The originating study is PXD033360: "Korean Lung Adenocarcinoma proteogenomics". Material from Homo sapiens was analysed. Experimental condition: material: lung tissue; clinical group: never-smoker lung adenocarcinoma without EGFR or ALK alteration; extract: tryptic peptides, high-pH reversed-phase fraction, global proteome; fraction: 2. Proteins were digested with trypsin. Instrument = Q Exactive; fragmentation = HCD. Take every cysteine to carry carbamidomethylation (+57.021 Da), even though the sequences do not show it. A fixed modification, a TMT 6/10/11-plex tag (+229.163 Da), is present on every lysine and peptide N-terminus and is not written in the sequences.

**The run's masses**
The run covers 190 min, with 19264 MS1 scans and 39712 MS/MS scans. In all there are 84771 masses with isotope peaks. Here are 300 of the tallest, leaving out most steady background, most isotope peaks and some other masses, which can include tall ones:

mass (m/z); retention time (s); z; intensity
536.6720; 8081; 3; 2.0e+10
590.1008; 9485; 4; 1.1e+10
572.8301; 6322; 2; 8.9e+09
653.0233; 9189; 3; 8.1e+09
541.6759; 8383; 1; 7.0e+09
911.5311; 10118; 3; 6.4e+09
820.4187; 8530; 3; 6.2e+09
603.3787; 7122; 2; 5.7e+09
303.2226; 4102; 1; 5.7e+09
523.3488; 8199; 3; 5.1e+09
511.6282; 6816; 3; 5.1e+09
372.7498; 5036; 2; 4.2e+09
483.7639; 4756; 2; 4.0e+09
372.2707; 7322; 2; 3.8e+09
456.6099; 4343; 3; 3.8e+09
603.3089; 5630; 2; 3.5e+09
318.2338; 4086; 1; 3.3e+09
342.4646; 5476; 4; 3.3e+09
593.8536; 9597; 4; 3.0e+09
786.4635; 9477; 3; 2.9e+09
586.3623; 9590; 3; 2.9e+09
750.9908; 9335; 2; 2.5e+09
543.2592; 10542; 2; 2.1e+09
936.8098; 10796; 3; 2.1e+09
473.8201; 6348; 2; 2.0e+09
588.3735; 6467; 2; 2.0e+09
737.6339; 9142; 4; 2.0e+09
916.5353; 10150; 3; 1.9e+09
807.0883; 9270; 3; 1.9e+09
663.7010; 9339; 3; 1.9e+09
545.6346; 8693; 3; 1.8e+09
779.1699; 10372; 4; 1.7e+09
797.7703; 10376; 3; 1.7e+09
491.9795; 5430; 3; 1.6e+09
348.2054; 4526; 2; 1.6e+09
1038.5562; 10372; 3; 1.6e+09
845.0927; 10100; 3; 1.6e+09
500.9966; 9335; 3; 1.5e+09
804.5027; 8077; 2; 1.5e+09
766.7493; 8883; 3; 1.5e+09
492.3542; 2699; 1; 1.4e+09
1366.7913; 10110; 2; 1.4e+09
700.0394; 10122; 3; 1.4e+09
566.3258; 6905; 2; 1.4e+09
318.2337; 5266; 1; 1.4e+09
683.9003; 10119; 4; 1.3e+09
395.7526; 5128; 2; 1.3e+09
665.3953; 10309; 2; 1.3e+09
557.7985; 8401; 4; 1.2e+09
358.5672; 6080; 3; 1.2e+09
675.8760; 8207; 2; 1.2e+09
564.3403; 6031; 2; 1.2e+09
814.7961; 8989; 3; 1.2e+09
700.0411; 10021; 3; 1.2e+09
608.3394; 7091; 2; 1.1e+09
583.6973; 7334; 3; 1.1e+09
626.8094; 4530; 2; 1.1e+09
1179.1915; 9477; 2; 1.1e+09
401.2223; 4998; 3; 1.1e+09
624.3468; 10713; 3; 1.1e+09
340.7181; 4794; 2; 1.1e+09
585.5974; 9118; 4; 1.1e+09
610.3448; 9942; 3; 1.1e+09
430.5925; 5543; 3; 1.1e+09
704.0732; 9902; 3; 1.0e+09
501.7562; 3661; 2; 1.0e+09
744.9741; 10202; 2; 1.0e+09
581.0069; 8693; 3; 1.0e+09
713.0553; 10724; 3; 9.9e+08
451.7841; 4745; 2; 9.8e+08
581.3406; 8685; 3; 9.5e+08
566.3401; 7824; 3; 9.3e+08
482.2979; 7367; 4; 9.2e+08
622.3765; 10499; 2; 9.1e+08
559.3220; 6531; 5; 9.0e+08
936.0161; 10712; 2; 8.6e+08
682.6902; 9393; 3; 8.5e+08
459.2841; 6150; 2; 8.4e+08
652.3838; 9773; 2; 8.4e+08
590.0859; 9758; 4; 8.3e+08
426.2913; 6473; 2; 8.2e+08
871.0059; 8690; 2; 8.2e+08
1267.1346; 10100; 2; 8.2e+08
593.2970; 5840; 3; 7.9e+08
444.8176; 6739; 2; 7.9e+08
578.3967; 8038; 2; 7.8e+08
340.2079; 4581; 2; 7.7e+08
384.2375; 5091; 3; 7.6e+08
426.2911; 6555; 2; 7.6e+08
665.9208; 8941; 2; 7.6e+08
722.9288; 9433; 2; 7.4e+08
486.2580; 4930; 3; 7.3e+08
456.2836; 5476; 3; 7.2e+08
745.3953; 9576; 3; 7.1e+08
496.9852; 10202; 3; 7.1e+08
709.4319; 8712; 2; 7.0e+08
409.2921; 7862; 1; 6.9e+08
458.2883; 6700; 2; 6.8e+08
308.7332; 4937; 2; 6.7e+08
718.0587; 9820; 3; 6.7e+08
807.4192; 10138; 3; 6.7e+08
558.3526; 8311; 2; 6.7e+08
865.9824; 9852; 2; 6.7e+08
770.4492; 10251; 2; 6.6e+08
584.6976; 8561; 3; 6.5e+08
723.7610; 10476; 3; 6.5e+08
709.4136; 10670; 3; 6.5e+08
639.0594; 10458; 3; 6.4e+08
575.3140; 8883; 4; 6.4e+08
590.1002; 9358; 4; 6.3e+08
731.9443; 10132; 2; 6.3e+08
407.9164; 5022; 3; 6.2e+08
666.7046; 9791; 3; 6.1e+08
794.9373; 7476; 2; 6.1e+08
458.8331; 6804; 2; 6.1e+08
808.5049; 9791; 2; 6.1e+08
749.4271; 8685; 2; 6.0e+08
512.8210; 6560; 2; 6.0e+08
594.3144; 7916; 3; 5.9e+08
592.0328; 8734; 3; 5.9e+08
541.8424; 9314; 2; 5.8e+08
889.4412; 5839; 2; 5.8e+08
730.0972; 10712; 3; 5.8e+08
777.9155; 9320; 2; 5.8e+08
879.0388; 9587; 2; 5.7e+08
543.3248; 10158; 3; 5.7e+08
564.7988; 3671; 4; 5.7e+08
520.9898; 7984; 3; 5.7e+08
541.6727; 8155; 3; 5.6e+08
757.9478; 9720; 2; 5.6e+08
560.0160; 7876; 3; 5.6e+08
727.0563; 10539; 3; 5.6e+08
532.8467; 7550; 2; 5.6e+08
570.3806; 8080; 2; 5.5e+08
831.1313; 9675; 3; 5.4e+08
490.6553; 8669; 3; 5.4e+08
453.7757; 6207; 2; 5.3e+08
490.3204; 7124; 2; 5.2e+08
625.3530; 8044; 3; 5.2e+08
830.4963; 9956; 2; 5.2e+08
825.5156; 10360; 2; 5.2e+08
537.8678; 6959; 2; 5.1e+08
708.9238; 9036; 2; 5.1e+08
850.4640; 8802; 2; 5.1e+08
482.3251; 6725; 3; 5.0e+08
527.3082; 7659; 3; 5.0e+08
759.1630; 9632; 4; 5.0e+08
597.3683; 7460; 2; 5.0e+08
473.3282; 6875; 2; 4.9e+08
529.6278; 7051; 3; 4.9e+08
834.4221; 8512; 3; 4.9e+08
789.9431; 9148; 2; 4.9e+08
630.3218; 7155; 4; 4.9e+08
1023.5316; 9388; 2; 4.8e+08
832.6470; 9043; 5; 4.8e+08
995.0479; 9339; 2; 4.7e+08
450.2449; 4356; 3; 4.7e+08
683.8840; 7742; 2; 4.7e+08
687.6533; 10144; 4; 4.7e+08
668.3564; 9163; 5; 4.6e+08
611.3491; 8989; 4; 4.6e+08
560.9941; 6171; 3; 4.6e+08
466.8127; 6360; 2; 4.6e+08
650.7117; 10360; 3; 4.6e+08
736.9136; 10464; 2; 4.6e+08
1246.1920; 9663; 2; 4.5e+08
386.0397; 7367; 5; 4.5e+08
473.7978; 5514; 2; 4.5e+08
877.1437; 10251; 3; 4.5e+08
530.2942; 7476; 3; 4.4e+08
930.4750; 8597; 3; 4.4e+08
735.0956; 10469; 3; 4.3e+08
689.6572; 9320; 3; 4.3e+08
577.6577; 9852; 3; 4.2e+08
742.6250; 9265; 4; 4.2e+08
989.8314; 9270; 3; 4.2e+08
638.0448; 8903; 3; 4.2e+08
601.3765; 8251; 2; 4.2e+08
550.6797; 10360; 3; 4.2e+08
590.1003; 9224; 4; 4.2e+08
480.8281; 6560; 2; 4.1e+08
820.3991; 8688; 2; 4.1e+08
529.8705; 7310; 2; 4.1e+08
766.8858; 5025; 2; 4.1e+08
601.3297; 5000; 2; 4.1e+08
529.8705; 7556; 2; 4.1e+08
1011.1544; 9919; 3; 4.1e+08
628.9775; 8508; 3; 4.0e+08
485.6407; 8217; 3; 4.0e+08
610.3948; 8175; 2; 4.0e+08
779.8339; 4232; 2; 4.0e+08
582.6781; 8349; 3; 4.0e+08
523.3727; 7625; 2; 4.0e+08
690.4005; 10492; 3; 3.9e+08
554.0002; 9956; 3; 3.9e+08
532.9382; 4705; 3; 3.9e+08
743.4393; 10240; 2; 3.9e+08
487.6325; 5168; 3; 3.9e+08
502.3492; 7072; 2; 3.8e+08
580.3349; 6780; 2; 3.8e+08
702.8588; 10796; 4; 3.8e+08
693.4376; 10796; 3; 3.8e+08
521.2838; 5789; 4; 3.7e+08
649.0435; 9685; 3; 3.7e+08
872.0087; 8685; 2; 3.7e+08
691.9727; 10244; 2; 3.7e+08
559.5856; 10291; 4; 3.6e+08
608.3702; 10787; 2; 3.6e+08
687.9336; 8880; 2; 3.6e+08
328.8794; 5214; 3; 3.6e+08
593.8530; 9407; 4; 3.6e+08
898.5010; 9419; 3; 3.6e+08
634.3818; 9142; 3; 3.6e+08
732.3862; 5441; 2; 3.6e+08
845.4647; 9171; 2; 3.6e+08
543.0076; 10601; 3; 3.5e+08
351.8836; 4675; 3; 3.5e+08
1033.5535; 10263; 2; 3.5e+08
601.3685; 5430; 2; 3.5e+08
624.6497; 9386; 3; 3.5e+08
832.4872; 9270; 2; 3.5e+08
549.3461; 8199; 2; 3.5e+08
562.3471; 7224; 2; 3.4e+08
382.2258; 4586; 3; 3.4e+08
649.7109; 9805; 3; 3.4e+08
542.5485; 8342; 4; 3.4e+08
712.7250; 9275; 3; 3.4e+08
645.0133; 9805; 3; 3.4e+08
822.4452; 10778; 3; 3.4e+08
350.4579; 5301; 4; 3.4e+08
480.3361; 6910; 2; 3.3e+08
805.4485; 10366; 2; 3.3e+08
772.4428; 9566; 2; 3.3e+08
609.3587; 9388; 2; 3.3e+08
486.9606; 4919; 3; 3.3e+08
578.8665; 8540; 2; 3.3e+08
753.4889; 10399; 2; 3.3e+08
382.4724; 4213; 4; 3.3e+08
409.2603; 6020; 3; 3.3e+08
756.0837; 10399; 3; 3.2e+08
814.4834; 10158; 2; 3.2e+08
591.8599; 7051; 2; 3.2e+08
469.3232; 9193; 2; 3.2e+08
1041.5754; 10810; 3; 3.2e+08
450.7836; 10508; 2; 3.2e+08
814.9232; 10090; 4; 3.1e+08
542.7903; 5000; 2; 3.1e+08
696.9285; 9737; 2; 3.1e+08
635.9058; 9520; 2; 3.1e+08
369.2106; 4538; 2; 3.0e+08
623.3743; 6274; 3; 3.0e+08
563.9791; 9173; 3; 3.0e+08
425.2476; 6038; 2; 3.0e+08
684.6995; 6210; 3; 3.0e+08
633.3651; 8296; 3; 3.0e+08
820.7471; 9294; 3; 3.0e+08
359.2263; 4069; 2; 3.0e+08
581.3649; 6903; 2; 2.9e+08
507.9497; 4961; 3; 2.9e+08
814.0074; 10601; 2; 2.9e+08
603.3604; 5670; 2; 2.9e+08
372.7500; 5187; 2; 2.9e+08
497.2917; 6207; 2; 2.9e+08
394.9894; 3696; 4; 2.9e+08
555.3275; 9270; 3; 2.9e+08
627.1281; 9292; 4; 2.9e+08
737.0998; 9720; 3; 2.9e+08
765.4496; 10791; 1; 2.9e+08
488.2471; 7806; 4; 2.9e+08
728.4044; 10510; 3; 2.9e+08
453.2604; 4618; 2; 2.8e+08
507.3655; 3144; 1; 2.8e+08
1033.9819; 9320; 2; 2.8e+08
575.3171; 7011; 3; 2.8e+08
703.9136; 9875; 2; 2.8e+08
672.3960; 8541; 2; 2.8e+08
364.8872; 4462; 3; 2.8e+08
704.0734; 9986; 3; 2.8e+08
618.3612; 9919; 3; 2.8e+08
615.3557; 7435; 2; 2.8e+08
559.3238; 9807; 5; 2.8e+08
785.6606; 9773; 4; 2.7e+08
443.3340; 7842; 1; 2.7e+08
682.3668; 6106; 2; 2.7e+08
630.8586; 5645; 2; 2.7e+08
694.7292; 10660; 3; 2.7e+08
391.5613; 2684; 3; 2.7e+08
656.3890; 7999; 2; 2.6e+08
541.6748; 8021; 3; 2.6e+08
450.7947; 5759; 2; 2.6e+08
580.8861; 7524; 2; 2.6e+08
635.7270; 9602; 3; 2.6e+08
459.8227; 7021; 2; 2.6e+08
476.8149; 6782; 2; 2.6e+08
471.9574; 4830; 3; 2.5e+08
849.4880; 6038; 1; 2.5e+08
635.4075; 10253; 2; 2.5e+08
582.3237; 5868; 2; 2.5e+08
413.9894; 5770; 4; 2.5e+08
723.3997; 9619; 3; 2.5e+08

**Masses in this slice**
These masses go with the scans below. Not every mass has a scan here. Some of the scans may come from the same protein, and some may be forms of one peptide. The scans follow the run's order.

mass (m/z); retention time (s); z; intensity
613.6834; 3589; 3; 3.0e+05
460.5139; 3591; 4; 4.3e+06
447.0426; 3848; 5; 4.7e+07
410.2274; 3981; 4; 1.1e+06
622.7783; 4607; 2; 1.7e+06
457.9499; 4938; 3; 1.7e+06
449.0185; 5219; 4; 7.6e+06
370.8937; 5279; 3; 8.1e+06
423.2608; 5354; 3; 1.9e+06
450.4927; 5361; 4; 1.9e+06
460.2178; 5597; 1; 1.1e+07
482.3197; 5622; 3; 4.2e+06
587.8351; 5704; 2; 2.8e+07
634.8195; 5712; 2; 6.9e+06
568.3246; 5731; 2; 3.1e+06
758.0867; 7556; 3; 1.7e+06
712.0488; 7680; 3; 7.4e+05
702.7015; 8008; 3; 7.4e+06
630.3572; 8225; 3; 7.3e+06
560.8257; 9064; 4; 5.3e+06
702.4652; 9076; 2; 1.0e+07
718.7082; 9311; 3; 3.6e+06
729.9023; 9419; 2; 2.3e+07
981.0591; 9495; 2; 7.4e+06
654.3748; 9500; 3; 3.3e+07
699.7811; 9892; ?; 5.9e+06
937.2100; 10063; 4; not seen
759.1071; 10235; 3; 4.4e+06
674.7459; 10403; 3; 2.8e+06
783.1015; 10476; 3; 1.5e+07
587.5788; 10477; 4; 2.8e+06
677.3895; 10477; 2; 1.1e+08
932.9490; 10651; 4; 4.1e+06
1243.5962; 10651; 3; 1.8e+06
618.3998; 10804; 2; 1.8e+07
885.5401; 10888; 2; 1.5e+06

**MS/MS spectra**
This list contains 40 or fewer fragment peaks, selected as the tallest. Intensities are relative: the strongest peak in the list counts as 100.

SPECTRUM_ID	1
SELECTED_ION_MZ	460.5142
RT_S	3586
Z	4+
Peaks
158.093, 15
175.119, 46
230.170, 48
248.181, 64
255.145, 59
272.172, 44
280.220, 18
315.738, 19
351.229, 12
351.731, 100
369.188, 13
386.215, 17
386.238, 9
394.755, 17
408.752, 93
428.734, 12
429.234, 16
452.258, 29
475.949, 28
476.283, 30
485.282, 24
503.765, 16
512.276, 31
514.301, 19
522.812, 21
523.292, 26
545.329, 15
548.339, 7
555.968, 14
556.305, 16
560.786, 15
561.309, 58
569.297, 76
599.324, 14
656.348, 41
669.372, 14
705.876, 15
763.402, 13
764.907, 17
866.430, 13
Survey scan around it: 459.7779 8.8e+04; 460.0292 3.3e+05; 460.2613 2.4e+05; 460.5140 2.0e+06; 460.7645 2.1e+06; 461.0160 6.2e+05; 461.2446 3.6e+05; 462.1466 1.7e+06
What each peak is: 158.093 [y(1)-NH3] | 175.119 [y(1)] | 230.170 [cleaved tag] | 255.145 [y(2)-NH3] | 272.172 [y(2)] | 351.731 [b(2)^2+] | 369.188 [y(3)-NH3] | 386.215 [y(3)] | 408.752 [b(3)^2+] | 452.258 [b(8)^3+] | 485.282 [y(4)] | 503.765 [y(9)-NH3^2+] | 512.276 [y(9)^2+] | 514.301 [b(5)^2+] | 523.292 [b(10)^3+] | 560.786 [y(10)-NH3^2+] | 569.297 [y(10)^2+] | 599.324 [y(5)] | 656.348 [y(6)] | 669.372 [b(8)-NH3^2+]
First choice: KDNPNRGNVNPR
Confidence: 99%
From: Actin-binding protein WASF2 (WASF2, Q9Y6W5)

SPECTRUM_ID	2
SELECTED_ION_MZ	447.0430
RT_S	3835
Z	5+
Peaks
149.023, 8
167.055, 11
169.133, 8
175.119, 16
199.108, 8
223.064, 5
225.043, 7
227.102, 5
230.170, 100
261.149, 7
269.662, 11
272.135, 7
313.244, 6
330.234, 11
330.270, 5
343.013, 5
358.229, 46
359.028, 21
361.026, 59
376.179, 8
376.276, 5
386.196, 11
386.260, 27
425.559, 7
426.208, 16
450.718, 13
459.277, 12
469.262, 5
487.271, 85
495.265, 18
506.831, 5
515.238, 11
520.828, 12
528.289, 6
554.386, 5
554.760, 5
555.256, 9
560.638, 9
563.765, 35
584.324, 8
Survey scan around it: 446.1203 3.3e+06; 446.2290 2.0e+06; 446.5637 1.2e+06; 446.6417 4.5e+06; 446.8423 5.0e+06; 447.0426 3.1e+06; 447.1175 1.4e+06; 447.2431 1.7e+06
What each peak is: 175.119 [y(1)] | 230.170 [cleaved tag] | 272.135 [y(2)-NH3] | 330.234 [a(1)] | 358.229 [b(1)] | 459.277 [a(2)] | 469.262 [b(2)-H2O] | 487.271 [b(2)] | 520.828 [b(5)^2+] | 554.386 [int. PVK] | 584.324 [b(3)]
First choice: QEPVKPEEGRDM[Oxidation]ANR picked at isotope +1
Confidence: 30%
From: Transforming protein RhoA (RHOA, P61586), if the peptide is right

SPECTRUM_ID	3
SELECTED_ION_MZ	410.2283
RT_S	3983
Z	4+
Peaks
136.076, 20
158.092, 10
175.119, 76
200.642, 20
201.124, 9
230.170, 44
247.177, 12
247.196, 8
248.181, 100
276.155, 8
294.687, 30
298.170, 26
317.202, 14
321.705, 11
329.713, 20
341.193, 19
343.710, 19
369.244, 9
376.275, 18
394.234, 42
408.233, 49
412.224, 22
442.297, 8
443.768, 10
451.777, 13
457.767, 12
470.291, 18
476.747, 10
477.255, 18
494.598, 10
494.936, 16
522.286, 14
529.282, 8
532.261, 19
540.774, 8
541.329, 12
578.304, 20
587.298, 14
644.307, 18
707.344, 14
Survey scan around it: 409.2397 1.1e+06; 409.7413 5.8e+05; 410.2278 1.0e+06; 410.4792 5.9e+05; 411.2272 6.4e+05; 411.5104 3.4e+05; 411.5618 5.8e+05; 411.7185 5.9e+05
What each peak is: 136.076 [imm(Y)] | 158.092 [y(1)-NH3] | 175.119 [y(1)] | 230.170 [cleaved tag] | 298.170 [y(4)^2+] | 343.710 [b(4)^2+] | 408.233 [b(5)^2+] | 412.224 [y(6)^2+] | 457.767 [b(6)^2+] | 470.291 [b(2)-NH3] | 476.747 [y(7)^2+] | 477.255 [y(3)-NH3] | 522.286 [b(7)^2+] | 532.261 [y(8)-NH3^2+] | 540.774 [y(8)^2+] | 541.329 [b(3)-NH3] | 578.304 [y(4)-NH3] | 707.344 [y(5)-NH3]
First choice: RTAQEVETYRR
Confidence: 99%
From: Probable ATP-dependent RNA helicase DDX5 (DDX5, P17844)

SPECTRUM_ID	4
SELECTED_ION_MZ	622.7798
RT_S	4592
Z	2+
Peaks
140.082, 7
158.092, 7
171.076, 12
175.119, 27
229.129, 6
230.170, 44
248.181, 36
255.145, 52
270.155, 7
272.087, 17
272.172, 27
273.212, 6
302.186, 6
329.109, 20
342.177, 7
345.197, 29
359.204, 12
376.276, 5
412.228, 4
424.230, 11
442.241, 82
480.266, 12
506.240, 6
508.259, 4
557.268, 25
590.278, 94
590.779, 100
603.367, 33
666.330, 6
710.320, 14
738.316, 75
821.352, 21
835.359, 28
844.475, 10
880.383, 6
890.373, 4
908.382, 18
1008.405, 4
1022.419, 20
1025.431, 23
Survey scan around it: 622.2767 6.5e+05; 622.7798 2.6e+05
What each peak is: no ion series assigned
First choice: unknown

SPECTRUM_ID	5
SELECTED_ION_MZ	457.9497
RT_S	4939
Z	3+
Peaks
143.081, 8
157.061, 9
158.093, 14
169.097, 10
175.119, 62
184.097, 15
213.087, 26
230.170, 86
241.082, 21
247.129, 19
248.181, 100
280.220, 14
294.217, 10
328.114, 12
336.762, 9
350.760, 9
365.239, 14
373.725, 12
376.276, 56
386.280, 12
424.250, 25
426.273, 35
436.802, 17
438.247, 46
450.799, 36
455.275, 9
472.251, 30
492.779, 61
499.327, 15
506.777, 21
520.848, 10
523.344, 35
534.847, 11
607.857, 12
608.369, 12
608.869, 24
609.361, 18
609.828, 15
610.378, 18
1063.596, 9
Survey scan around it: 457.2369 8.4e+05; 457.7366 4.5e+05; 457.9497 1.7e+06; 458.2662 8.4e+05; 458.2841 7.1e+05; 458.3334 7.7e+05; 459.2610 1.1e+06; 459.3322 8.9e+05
What each peak is: 158.093 [y(1)-NH3] | 175.119 [y(1)] | 230.170 [cleaved tag] | 294.217 [b(1)^2+] | 350.760 [b(2)^2+] | 386.280 [b(3)^2+] | 450.799 [b(4)^2+] | 472.251 [y(4)] | 499.327 [b(5)^2+] | 534.847 [b(6)^2+]
First choice: KLAEPAER
Confidence: 99%
From: La-related protein 4B (LARP4B, Q92615)

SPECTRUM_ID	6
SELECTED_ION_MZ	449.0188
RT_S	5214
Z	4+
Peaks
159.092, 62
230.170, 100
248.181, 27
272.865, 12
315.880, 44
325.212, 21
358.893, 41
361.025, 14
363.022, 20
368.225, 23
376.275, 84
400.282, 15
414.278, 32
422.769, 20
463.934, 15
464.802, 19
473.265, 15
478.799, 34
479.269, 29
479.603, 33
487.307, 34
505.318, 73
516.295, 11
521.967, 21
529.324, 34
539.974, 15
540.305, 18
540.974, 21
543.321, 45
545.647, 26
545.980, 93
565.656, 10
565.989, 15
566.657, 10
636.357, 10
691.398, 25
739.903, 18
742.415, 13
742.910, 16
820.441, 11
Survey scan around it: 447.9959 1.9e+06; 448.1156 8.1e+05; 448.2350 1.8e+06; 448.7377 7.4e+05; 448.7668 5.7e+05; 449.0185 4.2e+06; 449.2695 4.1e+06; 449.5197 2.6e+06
What each peak is: 159.092 [imm(W)] | 230.170 [cleaved tag] | 325.212 [b(4)^3+] | 368.225 [b(5)^3+] | 376.275 [y(1)] | 414.278 [b(3)-NH3^2+] | 473.265 [b(7)^3+] | 478.799 [b(4)-NH3^2+] | 487.307 [b(4)^2+] | 505.318 [y(2)] | 543.321 [b(5)-NH3^2+] | 636.357 [b(6)-NH3^2+] | 691.398 [y(3)] | 820.441 [y(4)]
First choice: TRKEEWEK
Confidence: 95%
From: Actin-binding protein WASF2 (WASF2, Q9Y6W5)

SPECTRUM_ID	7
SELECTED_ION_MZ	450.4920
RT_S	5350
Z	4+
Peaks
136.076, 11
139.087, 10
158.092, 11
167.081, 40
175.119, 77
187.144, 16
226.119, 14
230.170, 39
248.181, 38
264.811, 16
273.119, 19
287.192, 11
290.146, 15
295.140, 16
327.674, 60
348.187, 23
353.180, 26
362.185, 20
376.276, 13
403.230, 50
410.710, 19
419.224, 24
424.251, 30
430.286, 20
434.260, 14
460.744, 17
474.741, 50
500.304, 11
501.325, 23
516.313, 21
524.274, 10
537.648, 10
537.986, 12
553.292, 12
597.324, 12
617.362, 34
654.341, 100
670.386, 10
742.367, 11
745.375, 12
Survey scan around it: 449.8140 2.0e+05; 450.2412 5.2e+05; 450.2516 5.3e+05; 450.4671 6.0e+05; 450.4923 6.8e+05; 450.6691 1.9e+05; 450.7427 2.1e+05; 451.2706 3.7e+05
What each peak is: 158.092 [y(1)-NH3] | 175.119 [y(1)] | 230.170 [cleaved tag] | 273.119 [y(2)-NH3] | 287.192 [b(1)] | 290.146 [y(2)] | 403.230 [y(3)] | 424.251 [b(2)] | 516.313 [y(4)] | 553.292 [b(3)] | 617.362 [y(5)] | 670.386 [y(6)-H2O]
First choice: GHEM[Oxidation]SPQVATLIDR
Confidence: 90%
From: a variant or close relative of Mesothelin (MSLN, Q13421)

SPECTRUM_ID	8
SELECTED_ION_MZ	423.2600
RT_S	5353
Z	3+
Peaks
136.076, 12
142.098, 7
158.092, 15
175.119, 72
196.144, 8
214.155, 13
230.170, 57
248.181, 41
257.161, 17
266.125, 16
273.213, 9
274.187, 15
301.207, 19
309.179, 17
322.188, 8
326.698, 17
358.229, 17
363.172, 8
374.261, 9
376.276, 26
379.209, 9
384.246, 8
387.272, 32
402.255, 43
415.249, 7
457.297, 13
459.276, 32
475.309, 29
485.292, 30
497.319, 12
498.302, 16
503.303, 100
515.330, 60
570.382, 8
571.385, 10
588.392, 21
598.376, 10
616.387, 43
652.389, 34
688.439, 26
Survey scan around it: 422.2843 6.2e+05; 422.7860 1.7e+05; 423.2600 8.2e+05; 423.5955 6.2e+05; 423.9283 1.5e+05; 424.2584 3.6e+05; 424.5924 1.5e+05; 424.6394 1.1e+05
What each peak is: 158.092 [y(1)-NH3] | 175.119 [y(1)] | 230.170 [cleaved tag] | 257.161 [y(2)-NH3] | 274.187 [y(2)] | 326.698 [y(5)^2+] | 379.209 [int. HLQ] | 475.309 [a(3)] | 485.292 [b(3)-H2O] | 497.319 [y(4)-H2O] | 498.302 [y(4)-NH3] | 503.303 [b(3)] | 515.330 [y(4)] | 588.392 [a(4)] | 598.376 [b(4)-H2O] | 616.387 [b(4)] | 652.389 [y(5)]
First choice: SSVIHLQVR
Confidence: 90%
Lower-ranked matches: SSVIHQLVR, probability 5%
The order of two neighbouring residues is in doubt.
From: Protocadherin-23 (DCHS2, Q6V1P9)

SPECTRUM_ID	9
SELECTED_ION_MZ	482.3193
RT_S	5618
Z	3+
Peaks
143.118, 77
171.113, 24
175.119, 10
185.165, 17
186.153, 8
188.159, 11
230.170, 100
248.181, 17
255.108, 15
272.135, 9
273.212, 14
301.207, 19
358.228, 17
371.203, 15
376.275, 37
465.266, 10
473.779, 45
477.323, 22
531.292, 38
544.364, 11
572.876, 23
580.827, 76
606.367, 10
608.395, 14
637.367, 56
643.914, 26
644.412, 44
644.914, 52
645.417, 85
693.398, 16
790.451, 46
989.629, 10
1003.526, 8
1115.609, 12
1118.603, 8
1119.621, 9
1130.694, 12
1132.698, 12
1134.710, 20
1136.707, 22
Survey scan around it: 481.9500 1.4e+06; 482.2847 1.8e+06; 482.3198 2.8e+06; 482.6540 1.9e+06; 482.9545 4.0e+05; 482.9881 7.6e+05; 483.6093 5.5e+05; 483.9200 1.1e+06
What each peak is: 230.170 [cleaved tag] | 273.212 [a(1)] | 301.207 [b(1)] | 358.228 [b(2)] | 376.275 [y(1)] | 544.364 [y(6)^2+] | 572.876 [y(7)^2+]
First choice: AGPLSGKK
Confidence: 45%
From: Probable ATP-dependent RNA helicase DDX5 (DDX5, P17844), if the peptide is right

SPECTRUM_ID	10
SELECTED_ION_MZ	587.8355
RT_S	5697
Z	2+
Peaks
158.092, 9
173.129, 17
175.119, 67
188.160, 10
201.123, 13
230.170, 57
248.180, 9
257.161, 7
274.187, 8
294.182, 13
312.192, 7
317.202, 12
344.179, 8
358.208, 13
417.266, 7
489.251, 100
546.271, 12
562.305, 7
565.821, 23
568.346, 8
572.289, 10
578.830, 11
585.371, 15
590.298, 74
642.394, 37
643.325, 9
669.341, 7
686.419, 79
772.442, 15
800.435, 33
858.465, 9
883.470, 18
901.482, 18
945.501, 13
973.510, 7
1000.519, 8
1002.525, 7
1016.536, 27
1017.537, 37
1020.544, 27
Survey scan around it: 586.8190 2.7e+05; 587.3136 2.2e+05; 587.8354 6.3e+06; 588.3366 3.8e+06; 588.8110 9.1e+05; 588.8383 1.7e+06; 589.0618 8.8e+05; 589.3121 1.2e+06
What each peak is: 158.092 [y(1)-NH3] | 173.129 [int. TV-CO] | 175.119 [y(1)] | 201.123 [int. TV] | 230.170 [cleaved tag] | 257.161 [y(2)-NH3] | 274.187 [y(2)] | 294.182 [int. TPI-H2O] | 312.192 [int. TPI] | 317.202 [b(1)] | 358.208 [y(3)-NH3] | 489.251 [b(3)] | 562.305 [a(4)] | 568.346 [y(5)-NH3] | 572.289 [b(4)-H2O] | 578.830 [precursor-H2O^2+] | 585.371 [y(5)] | 590.298 [b(4)] | 669.341 [b(5)-H2O] | 686.419 [y(6)] | 772.442 [a(6)] | 800.435 [b(6)] | 858.465 [y(8)] | 883.470 [b(7)-H2O] | 901.482 [b(7)]
First choice: SGDTPITVR
Confidence: 99%
From: Sideroflexin-3 (SFXN3, Q9BWM7)

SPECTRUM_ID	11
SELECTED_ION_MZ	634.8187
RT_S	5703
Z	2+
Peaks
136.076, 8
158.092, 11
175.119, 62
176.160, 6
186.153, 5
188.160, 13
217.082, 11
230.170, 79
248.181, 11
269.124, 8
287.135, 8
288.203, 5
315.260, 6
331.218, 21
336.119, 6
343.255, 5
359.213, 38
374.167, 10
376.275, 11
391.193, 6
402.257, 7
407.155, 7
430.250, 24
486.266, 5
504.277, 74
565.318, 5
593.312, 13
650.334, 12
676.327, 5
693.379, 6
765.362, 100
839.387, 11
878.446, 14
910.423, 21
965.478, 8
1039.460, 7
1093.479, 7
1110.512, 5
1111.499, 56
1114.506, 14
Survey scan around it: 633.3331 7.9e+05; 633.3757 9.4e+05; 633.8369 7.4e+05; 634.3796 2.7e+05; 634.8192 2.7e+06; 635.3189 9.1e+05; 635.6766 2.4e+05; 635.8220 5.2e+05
What each peak is: 136.076 [imm(Y)] | 158.092 [y(1)-NH3] | 175.119 [y(1)] | 217.082 [int. SE] | 230.170 [cleaved tag] | 287.135 [y(2)-NH3] | 331.218 [a(1)] | 336.119 [int. YGD] | 359.213 [b(1)] | 374.167 [y(3)-NH3] | 391.193 [y(3)] | 402.257 [a(2)] | 407.155 [int. AYGD] | 430.250 [b(2)] | 486.266 [y(4)-H2O] | 504.277 [y(4)] | 565.318 [a(3)] | 593.312 [b(3)] | 650.334 [b(4)] | 676.327 [y(6)] | 765.362 [b(5)] | 839.387 [y(7)] | 878.446 [b(6)] | 910.423 [y(8)] | 965.478 [b(7)]
First choice: EAYGDISER
Confidence: 99%
From: Polypeptide N-acetylgalactosaminyltransferase 4 (GALNT4, Q8N4A0)

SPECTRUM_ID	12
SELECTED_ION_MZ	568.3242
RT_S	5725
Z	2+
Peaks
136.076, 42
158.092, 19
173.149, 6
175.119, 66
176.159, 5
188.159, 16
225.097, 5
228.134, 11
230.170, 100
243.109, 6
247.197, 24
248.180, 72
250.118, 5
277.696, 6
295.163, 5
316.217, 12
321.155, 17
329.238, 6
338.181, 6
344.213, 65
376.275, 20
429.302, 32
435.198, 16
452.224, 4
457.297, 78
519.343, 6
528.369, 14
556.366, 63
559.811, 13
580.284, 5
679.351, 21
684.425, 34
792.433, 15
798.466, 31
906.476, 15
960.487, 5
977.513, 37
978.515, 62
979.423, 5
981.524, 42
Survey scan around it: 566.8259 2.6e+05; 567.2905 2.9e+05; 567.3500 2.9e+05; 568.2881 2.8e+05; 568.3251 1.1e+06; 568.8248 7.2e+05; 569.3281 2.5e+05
What each peak is: 136.076 [imm(Y)] | 158.092 [y(1)-NH3] | 175.119 [y(1)] | 228.134 [int. VQ] | 230.170 [cleaved tag] | 243.109 [int. QN] | 316.217 [a(1)] | 321.155 [y(2)-NH3] | 338.181 [y(2)] | 344.213 [b(1)] | 429.302 [a(2)] | 435.198 [y(3)-NH3] | 452.224 [y(3)] | 457.297 [b(2)] | 528.369 [a(3)] | 556.366 [b(3)] | 559.811 [precursor-NH3^2+] | 580.284 [y(4)] | 679.351 [y(5)] | 684.425 [b(4)] | 792.433 [y(6)] | 798.466 [b(5)]
First choice: NIVQNYR
Confidence: 99%
From: Sideroflexin-3 (SFXN3, Q9BWM7)

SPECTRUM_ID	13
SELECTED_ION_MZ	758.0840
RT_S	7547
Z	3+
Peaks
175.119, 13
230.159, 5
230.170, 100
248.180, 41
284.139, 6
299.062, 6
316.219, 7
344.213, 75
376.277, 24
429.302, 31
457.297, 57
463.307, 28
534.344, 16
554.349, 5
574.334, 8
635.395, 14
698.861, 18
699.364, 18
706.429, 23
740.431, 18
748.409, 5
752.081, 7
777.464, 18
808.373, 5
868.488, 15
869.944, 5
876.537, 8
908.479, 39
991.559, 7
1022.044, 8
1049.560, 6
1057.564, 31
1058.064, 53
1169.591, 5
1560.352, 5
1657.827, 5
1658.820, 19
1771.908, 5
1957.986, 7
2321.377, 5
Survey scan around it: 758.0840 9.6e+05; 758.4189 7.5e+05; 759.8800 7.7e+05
What each peak is: 230.170 [cleaved tag] | 284.139 [int. PW] | 316.219 [a(1)] | 344.213 [b(1)] | 376.277 [y(1)] | 429.302 [a(2)] | 457.297 [b(2)] | 463.307 [y(2)] | 534.344 [y(3)] | 554.349 [b(3)] | 574.334 [y(9)^2+] | 635.395 [y(4)] | 698.861 [b(9)^2+] | 699.364 [b(9)^2+ isotope] | 706.429 [y(5)] | 740.431 [b(4)] | 752.081 [precursor-H2O^3+] | 777.464 [y(6)] | 868.488 [b(5)] | 876.537 [y(7)] | 908.479 [y(14)^2+] | 991.559 [y(8)]
First choice: NLPWQQERDVAATASK
Confidence: 99%
From: Transport and Golgi organization protein 1 homolog (MIA3, Q5JRA6)

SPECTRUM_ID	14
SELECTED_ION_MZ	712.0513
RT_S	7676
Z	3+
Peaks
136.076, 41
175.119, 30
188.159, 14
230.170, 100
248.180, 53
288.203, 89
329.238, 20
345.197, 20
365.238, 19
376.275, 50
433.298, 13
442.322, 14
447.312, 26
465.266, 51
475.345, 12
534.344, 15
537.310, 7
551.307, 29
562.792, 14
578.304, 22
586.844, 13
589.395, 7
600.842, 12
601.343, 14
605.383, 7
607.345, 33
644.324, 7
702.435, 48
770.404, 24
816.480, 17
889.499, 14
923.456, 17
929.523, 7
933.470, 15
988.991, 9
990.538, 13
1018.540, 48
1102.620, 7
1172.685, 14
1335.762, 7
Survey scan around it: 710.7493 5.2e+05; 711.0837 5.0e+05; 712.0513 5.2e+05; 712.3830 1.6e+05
What each peak is: 136.076 [imm(Y)] | 230.170 [cleaved tag] | 329.238 [b(1)] | 376.275 [y(1)] | 433.298 [y(2)] | 442.322 [b(2)] | 534.344 [y(3)] | 578.304 [b(8)^2+] | 589.395 [b(3)] | 605.383 [y(4)] | 702.435 [y(5)] | 816.480 [y(6)] | 889.499 [b(6)] | 1018.540 [b(7)]
First choice: VLFNEGEHYNPATGK
Confidence: 99%
From: Complement C1q tumor necrosis factor-related protein 7 (C1QTNF7, Q9BXJ2)

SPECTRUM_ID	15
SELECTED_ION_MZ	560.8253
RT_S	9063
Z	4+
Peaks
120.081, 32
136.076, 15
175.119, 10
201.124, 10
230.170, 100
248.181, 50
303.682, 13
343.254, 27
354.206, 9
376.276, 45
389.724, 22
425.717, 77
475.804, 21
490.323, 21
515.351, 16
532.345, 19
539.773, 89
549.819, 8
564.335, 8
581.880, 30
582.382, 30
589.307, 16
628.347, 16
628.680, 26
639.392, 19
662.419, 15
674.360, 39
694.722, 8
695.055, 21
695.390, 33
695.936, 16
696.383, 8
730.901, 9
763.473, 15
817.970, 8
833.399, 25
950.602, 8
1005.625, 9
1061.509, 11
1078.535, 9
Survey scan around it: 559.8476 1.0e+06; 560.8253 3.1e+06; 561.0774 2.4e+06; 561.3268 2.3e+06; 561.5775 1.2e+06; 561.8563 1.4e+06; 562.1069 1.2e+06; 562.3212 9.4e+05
What each peak is: 120.081 [imm(F)] | 136.076 [imm(Y)] | 230.170 [cleaved tag] | 303.682 [b(3)^2+] | 376.276 [y(1)] | 425.717 [b(5)^2+] | 475.804 [y(6)^2+] | 515.351 [y(2)-NH3] | 532.345 [y(7)^2+] | 539.773 [b(7)^2+] | 581.880 [y(8)^2+] | 582.382 [y(8)^2+ isotope] | 589.307 [b(8)^2+] | 639.392 [y(9)^2+] | 662.419 [y(3)-NH3] | 674.360 [b(10)^2+] | 695.936 [y(10)^2+] | 730.901 [b(11)^2+] | 763.473 [y(4)-NH3] | 817.970 [y(12)^2+] | 833.399 [b(5)-NH3] | 950.602 [y(6)] | 1061.509 [b(7)-NH3] | 1078.535 [b(7)]
First choice: YGREDLDVLGLTFRK
Confidence: 99%
From: Beta-arrestin-1 (ARRB1, P49407)

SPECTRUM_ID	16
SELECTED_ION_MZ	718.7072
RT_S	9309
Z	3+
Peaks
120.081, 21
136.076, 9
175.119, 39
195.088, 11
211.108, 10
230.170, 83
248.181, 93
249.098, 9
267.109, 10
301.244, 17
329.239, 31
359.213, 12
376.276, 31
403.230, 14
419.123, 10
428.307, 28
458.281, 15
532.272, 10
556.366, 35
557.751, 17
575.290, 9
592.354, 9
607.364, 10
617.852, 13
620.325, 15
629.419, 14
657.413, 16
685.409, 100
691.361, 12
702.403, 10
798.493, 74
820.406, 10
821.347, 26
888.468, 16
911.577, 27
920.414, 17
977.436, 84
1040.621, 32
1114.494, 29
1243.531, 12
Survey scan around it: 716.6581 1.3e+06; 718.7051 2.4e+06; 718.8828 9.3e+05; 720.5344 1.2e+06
What each peak is: 175.119 [y(1)] | 195.088 [int. HG] | 230.170 [cleaved tag] | 249.098 [int. EH-H2O] | 267.109 [int. EH] | 301.244 [a(1)] | 329.239 [b(1)] | 403.230 [y(3)] | 419.123 [int. CEE] | 428.307 [b(2)] | 532.272 [y(4)] | 556.366 [b(3)] | 557.751 [y(9)^2+] | 617.852 [b(9)^2+] | 657.413 [a(4)] | 685.409 [b(4)] | 798.493 [b(5)] | 821.347 [y(6)] | 911.577 [b(6)] | 920.414 [y(7)] | 977.436 [y(8)] | 1040.621 [b(7)] | 1114.494 [y(9)] | 1243.531 [y(10)]
First choice: VVQELLEHGVCEEVER
Confidence: 99%
From: DNA-directed DNA/RNA polymerase mu (POLM, Q9NP87)

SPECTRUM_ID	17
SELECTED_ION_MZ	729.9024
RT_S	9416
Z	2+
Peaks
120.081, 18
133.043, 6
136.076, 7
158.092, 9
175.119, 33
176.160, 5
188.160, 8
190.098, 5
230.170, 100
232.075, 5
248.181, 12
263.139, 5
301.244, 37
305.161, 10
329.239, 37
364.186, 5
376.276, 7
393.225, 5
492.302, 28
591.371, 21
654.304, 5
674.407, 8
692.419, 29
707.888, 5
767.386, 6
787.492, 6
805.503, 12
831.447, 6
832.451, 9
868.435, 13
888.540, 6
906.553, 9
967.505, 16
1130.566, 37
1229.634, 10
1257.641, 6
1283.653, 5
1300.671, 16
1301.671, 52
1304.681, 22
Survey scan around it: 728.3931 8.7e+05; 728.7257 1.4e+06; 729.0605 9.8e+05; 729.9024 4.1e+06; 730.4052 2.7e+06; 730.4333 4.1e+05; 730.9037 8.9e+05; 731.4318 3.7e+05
What each peak is: 120.081 [imm(F)] | 133.043 [imm(C(cam))] | 136.076 [imm(Y)] | 158.092 [y(1)-NH3] | 175.119 [y(1)] | 230.170 [cleaved tag] | 232.075 [int. CA] | 263.139 [int. YV] | 301.244 [a(1)] | 305.161 [y(2)-NH3] | 329.239 [b(1)] | 364.186 [int. YVT] | 393.225 [y(3)] | 492.302 [b(2)] | 591.371 [b(3)] | 654.304 [y(5)] | 674.407 [b(4)-H2O] | 692.419 [b(4)] | 767.386 [y(6)] | 787.492 [b(5)-H2O] | 805.503 [b(5)] | 868.435 [y(7)] | 888.540 [b(6)-H2O] | 906.553 [b(6)] | 967.505 [y(8)] | 1130.566 [y(9)]
First choice: VYVTLTCAFR
Confidence: 99%
From: Beta-arrestin-1 (ARRB1, P49407) (or a close relative)

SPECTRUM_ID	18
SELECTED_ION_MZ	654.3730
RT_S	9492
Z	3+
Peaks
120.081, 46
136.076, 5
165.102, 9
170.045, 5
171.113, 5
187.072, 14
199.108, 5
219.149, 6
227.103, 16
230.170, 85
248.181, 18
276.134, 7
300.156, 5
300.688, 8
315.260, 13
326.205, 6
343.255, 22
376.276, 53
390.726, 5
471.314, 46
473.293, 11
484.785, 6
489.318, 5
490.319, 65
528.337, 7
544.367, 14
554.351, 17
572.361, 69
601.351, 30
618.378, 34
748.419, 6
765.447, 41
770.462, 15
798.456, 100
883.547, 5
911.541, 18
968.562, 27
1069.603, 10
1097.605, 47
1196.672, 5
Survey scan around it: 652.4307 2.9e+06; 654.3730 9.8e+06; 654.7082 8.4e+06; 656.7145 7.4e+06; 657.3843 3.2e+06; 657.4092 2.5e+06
What each peak is: 120.081 [imm(F)] | 171.113 [int. LG] | 187.072 [int. GE] | 199.108 [int. TP] | 227.103 [int. PE] | 230.170 [cleaved tag] | 276.134 [int. FQ] | 300.156 [int. ELG] | 315.260 [a(1)] | 343.255 [b(1)] | 376.276 [y(1)] | 471.314 [b(2)] | 473.293 [y(2)-NH3] | 490.319 [y(2)] | 544.367 [a(3)] | 554.351 [b(3)-H2O] | 572.361 [b(3)] | 601.351 [y(3)-NH3] | 618.378 [y(3)] | 748.419 [y(4)-NH3] | 765.447 [y(4)] | 770.462 [a(5)] | 798.456 [b(5)] | 883.547 [a(6)] | 911.541 [b(6)] | 968.562 [b(7)] | 1069.603 [a(8)] | 1097.605 [b(8)] | 1196.672 [b(9)]
First choice: IQTPELGEVFQNK
Confidence: 99%
From: Transport and Golgi organization protein 1 homolog (MIA3, Q5JRA6)

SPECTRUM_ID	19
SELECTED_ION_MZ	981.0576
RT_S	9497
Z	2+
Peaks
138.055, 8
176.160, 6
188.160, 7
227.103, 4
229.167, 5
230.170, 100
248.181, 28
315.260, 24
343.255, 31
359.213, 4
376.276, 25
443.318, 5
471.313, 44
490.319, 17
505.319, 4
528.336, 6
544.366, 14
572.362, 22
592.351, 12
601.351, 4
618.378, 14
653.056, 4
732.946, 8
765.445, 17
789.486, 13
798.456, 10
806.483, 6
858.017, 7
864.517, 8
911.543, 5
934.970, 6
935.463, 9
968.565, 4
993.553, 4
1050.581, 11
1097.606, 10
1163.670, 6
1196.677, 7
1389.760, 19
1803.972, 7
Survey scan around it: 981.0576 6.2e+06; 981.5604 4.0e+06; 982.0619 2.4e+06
The same neutral mass as scan 18, at another charge and at about the same time. The peaks in common include that scan's b(6), b(7), b(8), b(9), y(1), y(2), y(3) and y(4).
What each peak is: 227.103 [int. PE] | 230.170 [cleaved tag] | 315.260 [a(1)] | 343.255 [b(1)] | 376.276 [y(1)] | 443.318 [a(2)] | 471.313 [b(2)] | 490.319 [y(2)] | 544.366 [a(3)] | 572.362 [b(3)] | 601.351 [y(3)-NH3] | 618.378 [y(3)] | 765.445 [y(4)] | 798.456 [b(5)] | 864.517 [y(5)] | 911.543 [b(6)] | 968.565 [b(7)] | 993.553 [y(6)] | 1050.581 [y(7)] | 1097.606 [b(8)] | 1163.670 [y(8)] | 1196.677 [b(9)] | 1389.760 [y(10)]
First choice: IQTPELGEVFQNK
Confidence: 99%
From: Transport and Golgi organization protein 1 homolog (MIA3, Q5JRA6)

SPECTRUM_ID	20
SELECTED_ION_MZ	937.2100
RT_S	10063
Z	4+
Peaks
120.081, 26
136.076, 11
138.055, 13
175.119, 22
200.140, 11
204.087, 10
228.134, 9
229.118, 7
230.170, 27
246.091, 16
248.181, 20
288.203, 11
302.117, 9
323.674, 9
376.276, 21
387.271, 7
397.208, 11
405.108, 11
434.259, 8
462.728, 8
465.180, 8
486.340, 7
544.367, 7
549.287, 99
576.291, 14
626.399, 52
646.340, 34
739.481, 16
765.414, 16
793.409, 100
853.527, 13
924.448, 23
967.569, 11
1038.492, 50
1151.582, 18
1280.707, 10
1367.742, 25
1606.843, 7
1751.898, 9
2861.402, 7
What each peak is: 120.081 [imm(F)] | 175.119 [y(1)] | 200.140 [int. NL-CO] | 228.134 [int. NL] | 229.118 [int. ID] | 230.170 [cleaved tag] | 246.091 [int. MN] | 288.203 [y(2)] | 387.271 [y(3)] | 405.108 [int. DEC] | 434.259 [b(2)] | 486.340 [y(4)] | 549.287 [b(3)] | 626.399 [y(6)-CH4SO] | 646.340 [b(4)] | 739.481 [y(7)-CH4SO] | 765.414 [a(5)] | 793.409 [b(5)] | 853.527 [y(8)-CH4SO] | 924.448 [b(6)] | 967.569 [y(9)-CH4SO] | 1038.492 [b(7)] | 1151.582 [b(8)] | 1280.707 [y(12)-CH4SO] | 1367.742 [y(13)-CH4SO]
First choice: GFDPFMNLVIDECVEM[Oxidation]ATSGQQNNIGM[Oxidation]VVIR
Confidence: 90%
From: Small nuclear ribonucleoprotein G (SNRPG, P62308)

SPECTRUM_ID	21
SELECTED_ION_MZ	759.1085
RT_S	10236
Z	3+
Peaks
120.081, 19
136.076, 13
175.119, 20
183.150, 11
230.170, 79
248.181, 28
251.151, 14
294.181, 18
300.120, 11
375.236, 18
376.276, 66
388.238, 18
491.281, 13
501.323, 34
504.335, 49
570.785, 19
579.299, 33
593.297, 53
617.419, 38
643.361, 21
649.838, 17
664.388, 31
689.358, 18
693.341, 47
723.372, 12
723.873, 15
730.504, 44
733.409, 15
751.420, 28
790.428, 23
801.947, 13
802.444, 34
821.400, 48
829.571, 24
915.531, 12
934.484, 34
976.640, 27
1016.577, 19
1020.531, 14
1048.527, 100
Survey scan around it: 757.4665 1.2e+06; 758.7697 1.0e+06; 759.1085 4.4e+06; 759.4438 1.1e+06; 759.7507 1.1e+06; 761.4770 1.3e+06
What each peak is: 120.081 [imm(F)] | 230.170 [cleaved tag] | 251.151 [int. HL] | 376.276 [y(1)] | 491.281 [b(2)] | 504.335 [y(2)] | 593.297 [b(8)^2+] | 617.419 [y(3)] | 649.838 [b(9)^2+] | 693.341 [b(4)] | 723.372 [b(10)^2+] | 723.873 [b(10)^2+ isotope] | 730.504 [y(4)] | 821.400 [b(5)] | 829.571 [y(5)] | 934.484 [b(6)] | 976.640 [y(6)] | 1020.531 [a(7)] | 1048.527 [b(7)]
First choice: FNSDQLNHLFVLIQK picked at isotope +1
Confidence: 99%
From: Ubiquitin carboxyl-terminal hydrolase 24 (USP24, Q9UPU5)

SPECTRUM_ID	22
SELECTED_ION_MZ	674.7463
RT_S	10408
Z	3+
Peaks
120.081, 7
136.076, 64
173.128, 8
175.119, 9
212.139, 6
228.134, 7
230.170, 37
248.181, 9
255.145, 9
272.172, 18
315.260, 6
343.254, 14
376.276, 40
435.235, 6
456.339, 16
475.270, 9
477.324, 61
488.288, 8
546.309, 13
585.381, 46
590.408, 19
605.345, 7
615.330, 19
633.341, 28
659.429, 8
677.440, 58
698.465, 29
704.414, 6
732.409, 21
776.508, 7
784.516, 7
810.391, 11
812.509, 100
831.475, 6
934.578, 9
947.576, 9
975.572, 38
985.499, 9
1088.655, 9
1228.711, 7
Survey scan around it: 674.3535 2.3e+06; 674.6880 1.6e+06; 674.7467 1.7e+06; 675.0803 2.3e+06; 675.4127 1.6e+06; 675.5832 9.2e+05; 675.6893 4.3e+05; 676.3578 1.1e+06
What each peak is: 136.076 [imm(Y)] | 228.134 [int. LN] | 230.170 [cleaved tag] | 315.260 [a(1)] | 343.254 [b(1)] | 376.276 [y(1)] | 456.339 [b(2)] | 477.324 [y(2)] | 585.381 [b(3)] | 590.408 [y(3)] | 659.429 [y(4)-H2O] | 677.440 [y(4)] | 698.465 [b(4)] | 776.508 [y(5)] | 784.516 [a(5)] | 812.509 [b(5)] | 934.578 [y(7)] | 947.576 [a(6)] | 975.572 [b(6)] | 1088.655 [b(7)] | 1228.711 [b(9)-H2O]
First choice: LIELNYLGTVSLTK
Confidence: 99%
From: Dehydrogenase/reductase SDR family member 7 (DHRS7, Q9Y394)

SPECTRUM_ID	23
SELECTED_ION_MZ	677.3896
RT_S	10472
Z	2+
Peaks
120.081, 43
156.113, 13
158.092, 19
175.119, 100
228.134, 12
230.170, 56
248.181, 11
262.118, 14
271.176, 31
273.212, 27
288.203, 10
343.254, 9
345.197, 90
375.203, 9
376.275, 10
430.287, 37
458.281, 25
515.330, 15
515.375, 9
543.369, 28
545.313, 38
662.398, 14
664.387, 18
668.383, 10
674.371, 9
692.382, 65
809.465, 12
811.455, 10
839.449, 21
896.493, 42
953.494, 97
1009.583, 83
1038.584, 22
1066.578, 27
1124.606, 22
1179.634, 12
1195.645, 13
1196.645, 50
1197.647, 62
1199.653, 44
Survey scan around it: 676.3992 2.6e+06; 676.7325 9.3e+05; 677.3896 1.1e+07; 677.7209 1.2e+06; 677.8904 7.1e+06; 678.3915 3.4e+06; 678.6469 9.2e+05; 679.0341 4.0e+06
What each peak is: 120.081 [imm(F)] | 158.092 [y(1)-NH3] | 175.119 [y(1)] | 228.134 [int. GGL] | 230.170 [cleaved tag] | 262.118 [int. FGG] | 271.176 [y(2)-NH3] | 288.203 [y(2)] | 345.197 [b(1)] | 375.203 [int. FGGL] | 430.287 [a(2)] | 458.281 [b(2)] | 515.330 [y(5)] | 545.313 [b(3)] | 662.398 [y(6)] | 664.387 [a(4)] | 668.383 [precursor-H2O^2+] | 674.371 [b(4)-H2O] | 692.382 [b(4)] | 809.465 [y(7)] | 811.455 [a(5)] | 839.449 [b(5)] | 896.493 [y(8)] | 953.494 [b(7)] | 1009.583 [y(9)] | 1038.584 [a(8)] | 1066.578 [b(8)]
First choice: DLSFFGGLLR
Confidence: 99%
From: Prolyl 3-hydroxylase 1 (P3H1, Q32P28)

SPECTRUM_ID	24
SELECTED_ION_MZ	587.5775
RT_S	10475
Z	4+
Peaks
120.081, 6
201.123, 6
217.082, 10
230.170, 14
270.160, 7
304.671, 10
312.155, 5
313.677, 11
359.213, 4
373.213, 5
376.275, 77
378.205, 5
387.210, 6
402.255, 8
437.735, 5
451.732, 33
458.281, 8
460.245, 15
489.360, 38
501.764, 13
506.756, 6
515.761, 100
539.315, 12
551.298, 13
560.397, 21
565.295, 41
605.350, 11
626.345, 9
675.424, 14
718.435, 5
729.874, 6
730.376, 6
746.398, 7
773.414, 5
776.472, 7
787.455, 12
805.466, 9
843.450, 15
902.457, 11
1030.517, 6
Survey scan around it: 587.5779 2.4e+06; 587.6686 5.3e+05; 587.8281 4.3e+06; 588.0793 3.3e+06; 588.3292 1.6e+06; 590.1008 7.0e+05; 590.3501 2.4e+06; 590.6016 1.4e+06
What each peak is: 120.081 [imm(F)] | 217.082 [int. TD] | 230.170 [cleaved tag] | 270.160 [b(3)^2+] | 304.671 [b(4)-H2O^2+] | 313.677 [b(4)^2+] | 376.275 [y(1)] | 378.205 [b(5)-H2O^2+] | 387.210 [b(5)^2+] | 402.255 [b(2)] | 451.732 [b(6)^2+] | 489.360 [y(2)] | 506.756 [b(7)-H2O^2+] | 515.761 [b(7)^2+] | 539.315 [b(3)] | 560.397 [y(3)] | 565.295 [b(8)^2+] | 626.345 [b(4)] | 675.424 [y(4)] | 729.874 [b(11)^2+] | 730.376 [b(11)^2+ isotope] | 773.414 [b(5)] | 776.472 [y(5)] | 902.457 [b(6)] | 1030.517 [b(7)]
First choice: TAHSFEQVLTDITDAIK
Confidence: 99%
From: Serine/threonine-protein kinase DCLK1 (DCLK1, O15075)

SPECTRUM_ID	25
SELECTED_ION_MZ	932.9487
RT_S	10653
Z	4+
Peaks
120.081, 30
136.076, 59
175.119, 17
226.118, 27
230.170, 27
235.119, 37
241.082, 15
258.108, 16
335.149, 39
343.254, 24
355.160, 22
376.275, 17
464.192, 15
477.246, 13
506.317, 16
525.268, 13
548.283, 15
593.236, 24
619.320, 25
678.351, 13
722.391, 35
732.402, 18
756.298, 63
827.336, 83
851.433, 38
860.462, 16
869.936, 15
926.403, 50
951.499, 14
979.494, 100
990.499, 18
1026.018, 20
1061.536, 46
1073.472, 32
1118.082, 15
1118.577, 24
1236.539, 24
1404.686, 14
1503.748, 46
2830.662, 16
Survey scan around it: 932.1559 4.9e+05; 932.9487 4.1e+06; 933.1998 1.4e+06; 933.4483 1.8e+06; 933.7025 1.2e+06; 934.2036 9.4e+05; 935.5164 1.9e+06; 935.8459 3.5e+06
What each peak is: 120.081 [imm(F)] | 136.076 [imm(Y)] | 175.119 [y(1)] | 226.118 [int. QP] | 230.170 [cleaved tag] | 235.119 [int. PH] | 258.108 [int. EQ] | 335.149 [y(2)] | 343.254 [b(1)] | 355.160 [int. EQP] | 464.192 [y(3)] | 477.246 [int. PHLE] | 506.317 [b(2)] | 525.268 [int. PQEAV] | 548.283 [int. PHLEA] | 593.236 [y(4)] | 619.320 [int. PHLEAA] | 722.391 [b(4)] | 756.298 [y(5)] | 827.336 [y(6)] | 851.433 [b(5)] | 926.403 [y(7)] | 951.499 [a(6)] | 979.494 [b(6)] | 990.499 [b(15)^2+] | 1026.018 [b(16)^2+] | 1061.536 [b(17)^2+] | 1073.472 [y(8)] | 1118.082 [b(18)^2+] | 1118.577 [b(18)^2+ isotope] | 1236.539 [y(9)] | 1404.686 [b(10)] | 1503.748 [b(11)]
First choice: LYSEEQPQEAVPHLEAALQEYFVAYEECR picked at isotope +1
Confidence: 95%
From: Prolyl 3-hydroxylase 1 (P3H1, Q32P28)

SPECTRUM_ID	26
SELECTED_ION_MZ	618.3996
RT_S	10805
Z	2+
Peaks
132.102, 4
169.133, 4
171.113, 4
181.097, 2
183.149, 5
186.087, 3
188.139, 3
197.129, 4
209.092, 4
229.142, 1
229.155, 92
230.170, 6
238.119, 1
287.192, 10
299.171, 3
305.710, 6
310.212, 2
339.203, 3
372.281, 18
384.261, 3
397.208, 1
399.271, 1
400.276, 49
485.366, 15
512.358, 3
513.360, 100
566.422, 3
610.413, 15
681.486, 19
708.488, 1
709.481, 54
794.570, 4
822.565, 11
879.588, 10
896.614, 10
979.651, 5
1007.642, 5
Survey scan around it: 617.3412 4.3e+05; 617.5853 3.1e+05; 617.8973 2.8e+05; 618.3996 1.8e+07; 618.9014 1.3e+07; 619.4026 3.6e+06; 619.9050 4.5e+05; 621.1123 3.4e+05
What each peak is: 132.102 [y(1)] | 169.133 [int. PV-CO] | 171.113 [int. LG] | 186.087 [int. GQ] | 197.129 [int. PV] | 229.155 [y(2)] | 230.170 [cleaved tag] | 287.192 [b(1)] | 299.171 [int. LGQ] | 310.212 [int. LPV] | 339.203 [y(3)-H2O] | 372.281 [a(2)] | 397.208 [y(4)-NH3] | 400.276 [b(2)] | 485.366 [a(3)] | 513.360 [b(3)] | 610.413 [b(4)] | 681.486 [a(5)] | 709.481 [b(5)] | 794.570 [a(6)] | 822.565 [b(6)] | 879.588 [b(7)] | 979.651 [a(8)] | 1007.642 [b(8)]
First choice: GLLPVLGQPI
Confidence: 99%
From: Mesothelin (MSLN, Q13421)

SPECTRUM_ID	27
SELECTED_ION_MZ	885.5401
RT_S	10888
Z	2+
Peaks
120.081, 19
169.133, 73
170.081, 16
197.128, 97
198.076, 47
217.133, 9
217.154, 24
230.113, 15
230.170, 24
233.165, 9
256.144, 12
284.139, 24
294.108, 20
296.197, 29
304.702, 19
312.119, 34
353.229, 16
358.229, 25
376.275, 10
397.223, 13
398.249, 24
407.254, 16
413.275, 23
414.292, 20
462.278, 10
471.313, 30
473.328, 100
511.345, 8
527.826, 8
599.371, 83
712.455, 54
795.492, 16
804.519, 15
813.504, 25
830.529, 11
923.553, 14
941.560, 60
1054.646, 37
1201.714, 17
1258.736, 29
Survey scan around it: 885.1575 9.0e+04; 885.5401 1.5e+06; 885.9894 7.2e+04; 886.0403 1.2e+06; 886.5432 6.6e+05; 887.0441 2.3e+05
What each peak is: 120.081 [imm(F)] | 169.133 [int. VP-CO] | 197.128 [int. VP] | 217.154 [y(2)] | 230.113 [int. TQ] | 230.170 [cleaved tag] | 296.197 [int. VPV] | 358.229 [b(1)] | 413.275 [y(4)] | 471.313 [b(2)] | 599.371 [b(3)] | 712.455 [b(4)] | 795.492 [b(5)-H2O] | 813.504 [b(5)] | 923.553 [b(6)-H2O] | 941.560 [b(6)] | 1054.646 [b(7)] | 1201.714 [b(8)] | 1258.736 [b(9)]
First choice: QIQITQLFGVPVVV
Confidence: 99%
From: Monofunctional C1-tetrahydrofolate synthase, mitochondrial (MTHFD1L, Q6UB35)

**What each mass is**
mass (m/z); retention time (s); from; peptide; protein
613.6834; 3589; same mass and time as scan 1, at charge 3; KDNPNRGNVNPR; WASF2
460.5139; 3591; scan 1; KDNPNRGNVNPR; WASF2
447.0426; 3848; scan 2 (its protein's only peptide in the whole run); QEPVKPEEGRDM[Oxidation]ANR picked at isotope +1 (only a guess); RHOA, if the peptide is right (rests on one peptide)
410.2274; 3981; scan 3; RTAQEVETYRR; DDX5
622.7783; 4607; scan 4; not assigned; -
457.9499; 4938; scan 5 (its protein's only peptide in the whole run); KLAEPAER; LARP4B (rests on one peptide)
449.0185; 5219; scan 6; TRKEEWEK; WASF2
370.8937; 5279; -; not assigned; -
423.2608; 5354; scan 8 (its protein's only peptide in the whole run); SSVIHLQVR; DCHS2 (rests on one peptide)
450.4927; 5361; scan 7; GHEM[Oxidation]SPQVATLIDR; a variant or close relative of MSLN
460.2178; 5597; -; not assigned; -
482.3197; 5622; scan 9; AGPLSGKK (only a guess); DDX5, if the peptide is right
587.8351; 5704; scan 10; SGDTPITVR; SFXN3
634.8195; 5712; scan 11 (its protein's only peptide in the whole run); EAYGDISER; GALNT4 (rests on one peptide)
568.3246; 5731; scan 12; NIVQNYR; SFXN3
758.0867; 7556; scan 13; NLPWQQERDVAATASK; MIA3
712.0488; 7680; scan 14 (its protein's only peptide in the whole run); VLFNEGEHYNPATGK; C1QTNF7 (rests on one peptide)
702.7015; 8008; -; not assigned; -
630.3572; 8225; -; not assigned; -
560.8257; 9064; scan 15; YGREDLDVLGLTFRK; ARRB1
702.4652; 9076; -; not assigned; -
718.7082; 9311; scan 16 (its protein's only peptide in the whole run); VVQELLEHGVCEEVER; POLM (rests on one peptide)
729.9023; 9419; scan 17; VYVTLTCAFR; ARRB1 (or a close relative)
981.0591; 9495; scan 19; IQTPELGEVFQNK; MIA3
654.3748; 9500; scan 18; IQTPELGEVFQNK; MIA3
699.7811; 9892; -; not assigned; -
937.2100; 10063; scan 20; GFDPFMNLVIDECVEM[Oxidation]ATSGQQNNIGM[Oxidation]VVIR; SNRPG
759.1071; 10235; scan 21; FNSDQLNHLFVLIQK picked at isotope +1; USP24
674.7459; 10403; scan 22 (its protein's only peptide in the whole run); LIELNYLGTVSLTK; DHRS7 (rests on one peptide)
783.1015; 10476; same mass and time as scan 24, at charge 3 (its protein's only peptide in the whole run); TAHSFEQVLTDITDAIK; DCLK1 (rests on one peptide)
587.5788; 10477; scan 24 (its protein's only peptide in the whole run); TAHSFEQVLTDITDAIK; DCLK1 (rests on one peptide)
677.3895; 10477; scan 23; DLSFFGGLLR; P3H1
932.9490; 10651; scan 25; LYSEEQPQEAVPHLEAALQEYFVAYEECR picked at isotope +1; P3H1
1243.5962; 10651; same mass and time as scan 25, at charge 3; LYSEEQPQEAVPHLEAALQEYFVAYEECR picked at isotope +1; P3H1
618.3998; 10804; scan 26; GLLPVLGQPI; MSLN
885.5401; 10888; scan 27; QIQITQLFGVPVVV; MTHFD1L

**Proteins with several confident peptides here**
- Scans 1 and 6: 2 peptides of Actin-binding protein WASF2 (WASF2, Q9Y6W5). These scans cover residues 183-194 and 198-205 of its 498 residues.
- Scans 7 and 26: 2 peptides of Mesothelin (MSLN, Q13421) or of its close relatives.
- Scans 10 and 12: 2 peptides of Sideroflexin-3 (SFXN3, Q9BWM7). These scans cover residues 48-54 and 136-144 of its 321 residues.
- Scans 13, 18 and 19: 2 peptides of Transport and Golgi organization protein 1 homolog (MIA3, Q5JRA6). These scans cover residues 654-669 and 836-848 of its 1907 residues.
- Scans 15 and 17: 2 peptides of Beta-arrestin-1 (ARRB1, P49407). These scans cover residues 53-77 of its 418 residues. 1 of the peptides could also come from a close relative.
- Scans 23 and 25: 2 peptides of Prolyl 3-hydroxylase 1 (P3H1, Q32P28). These scans cover residues 106-115 and 215-243 of its 736 residues.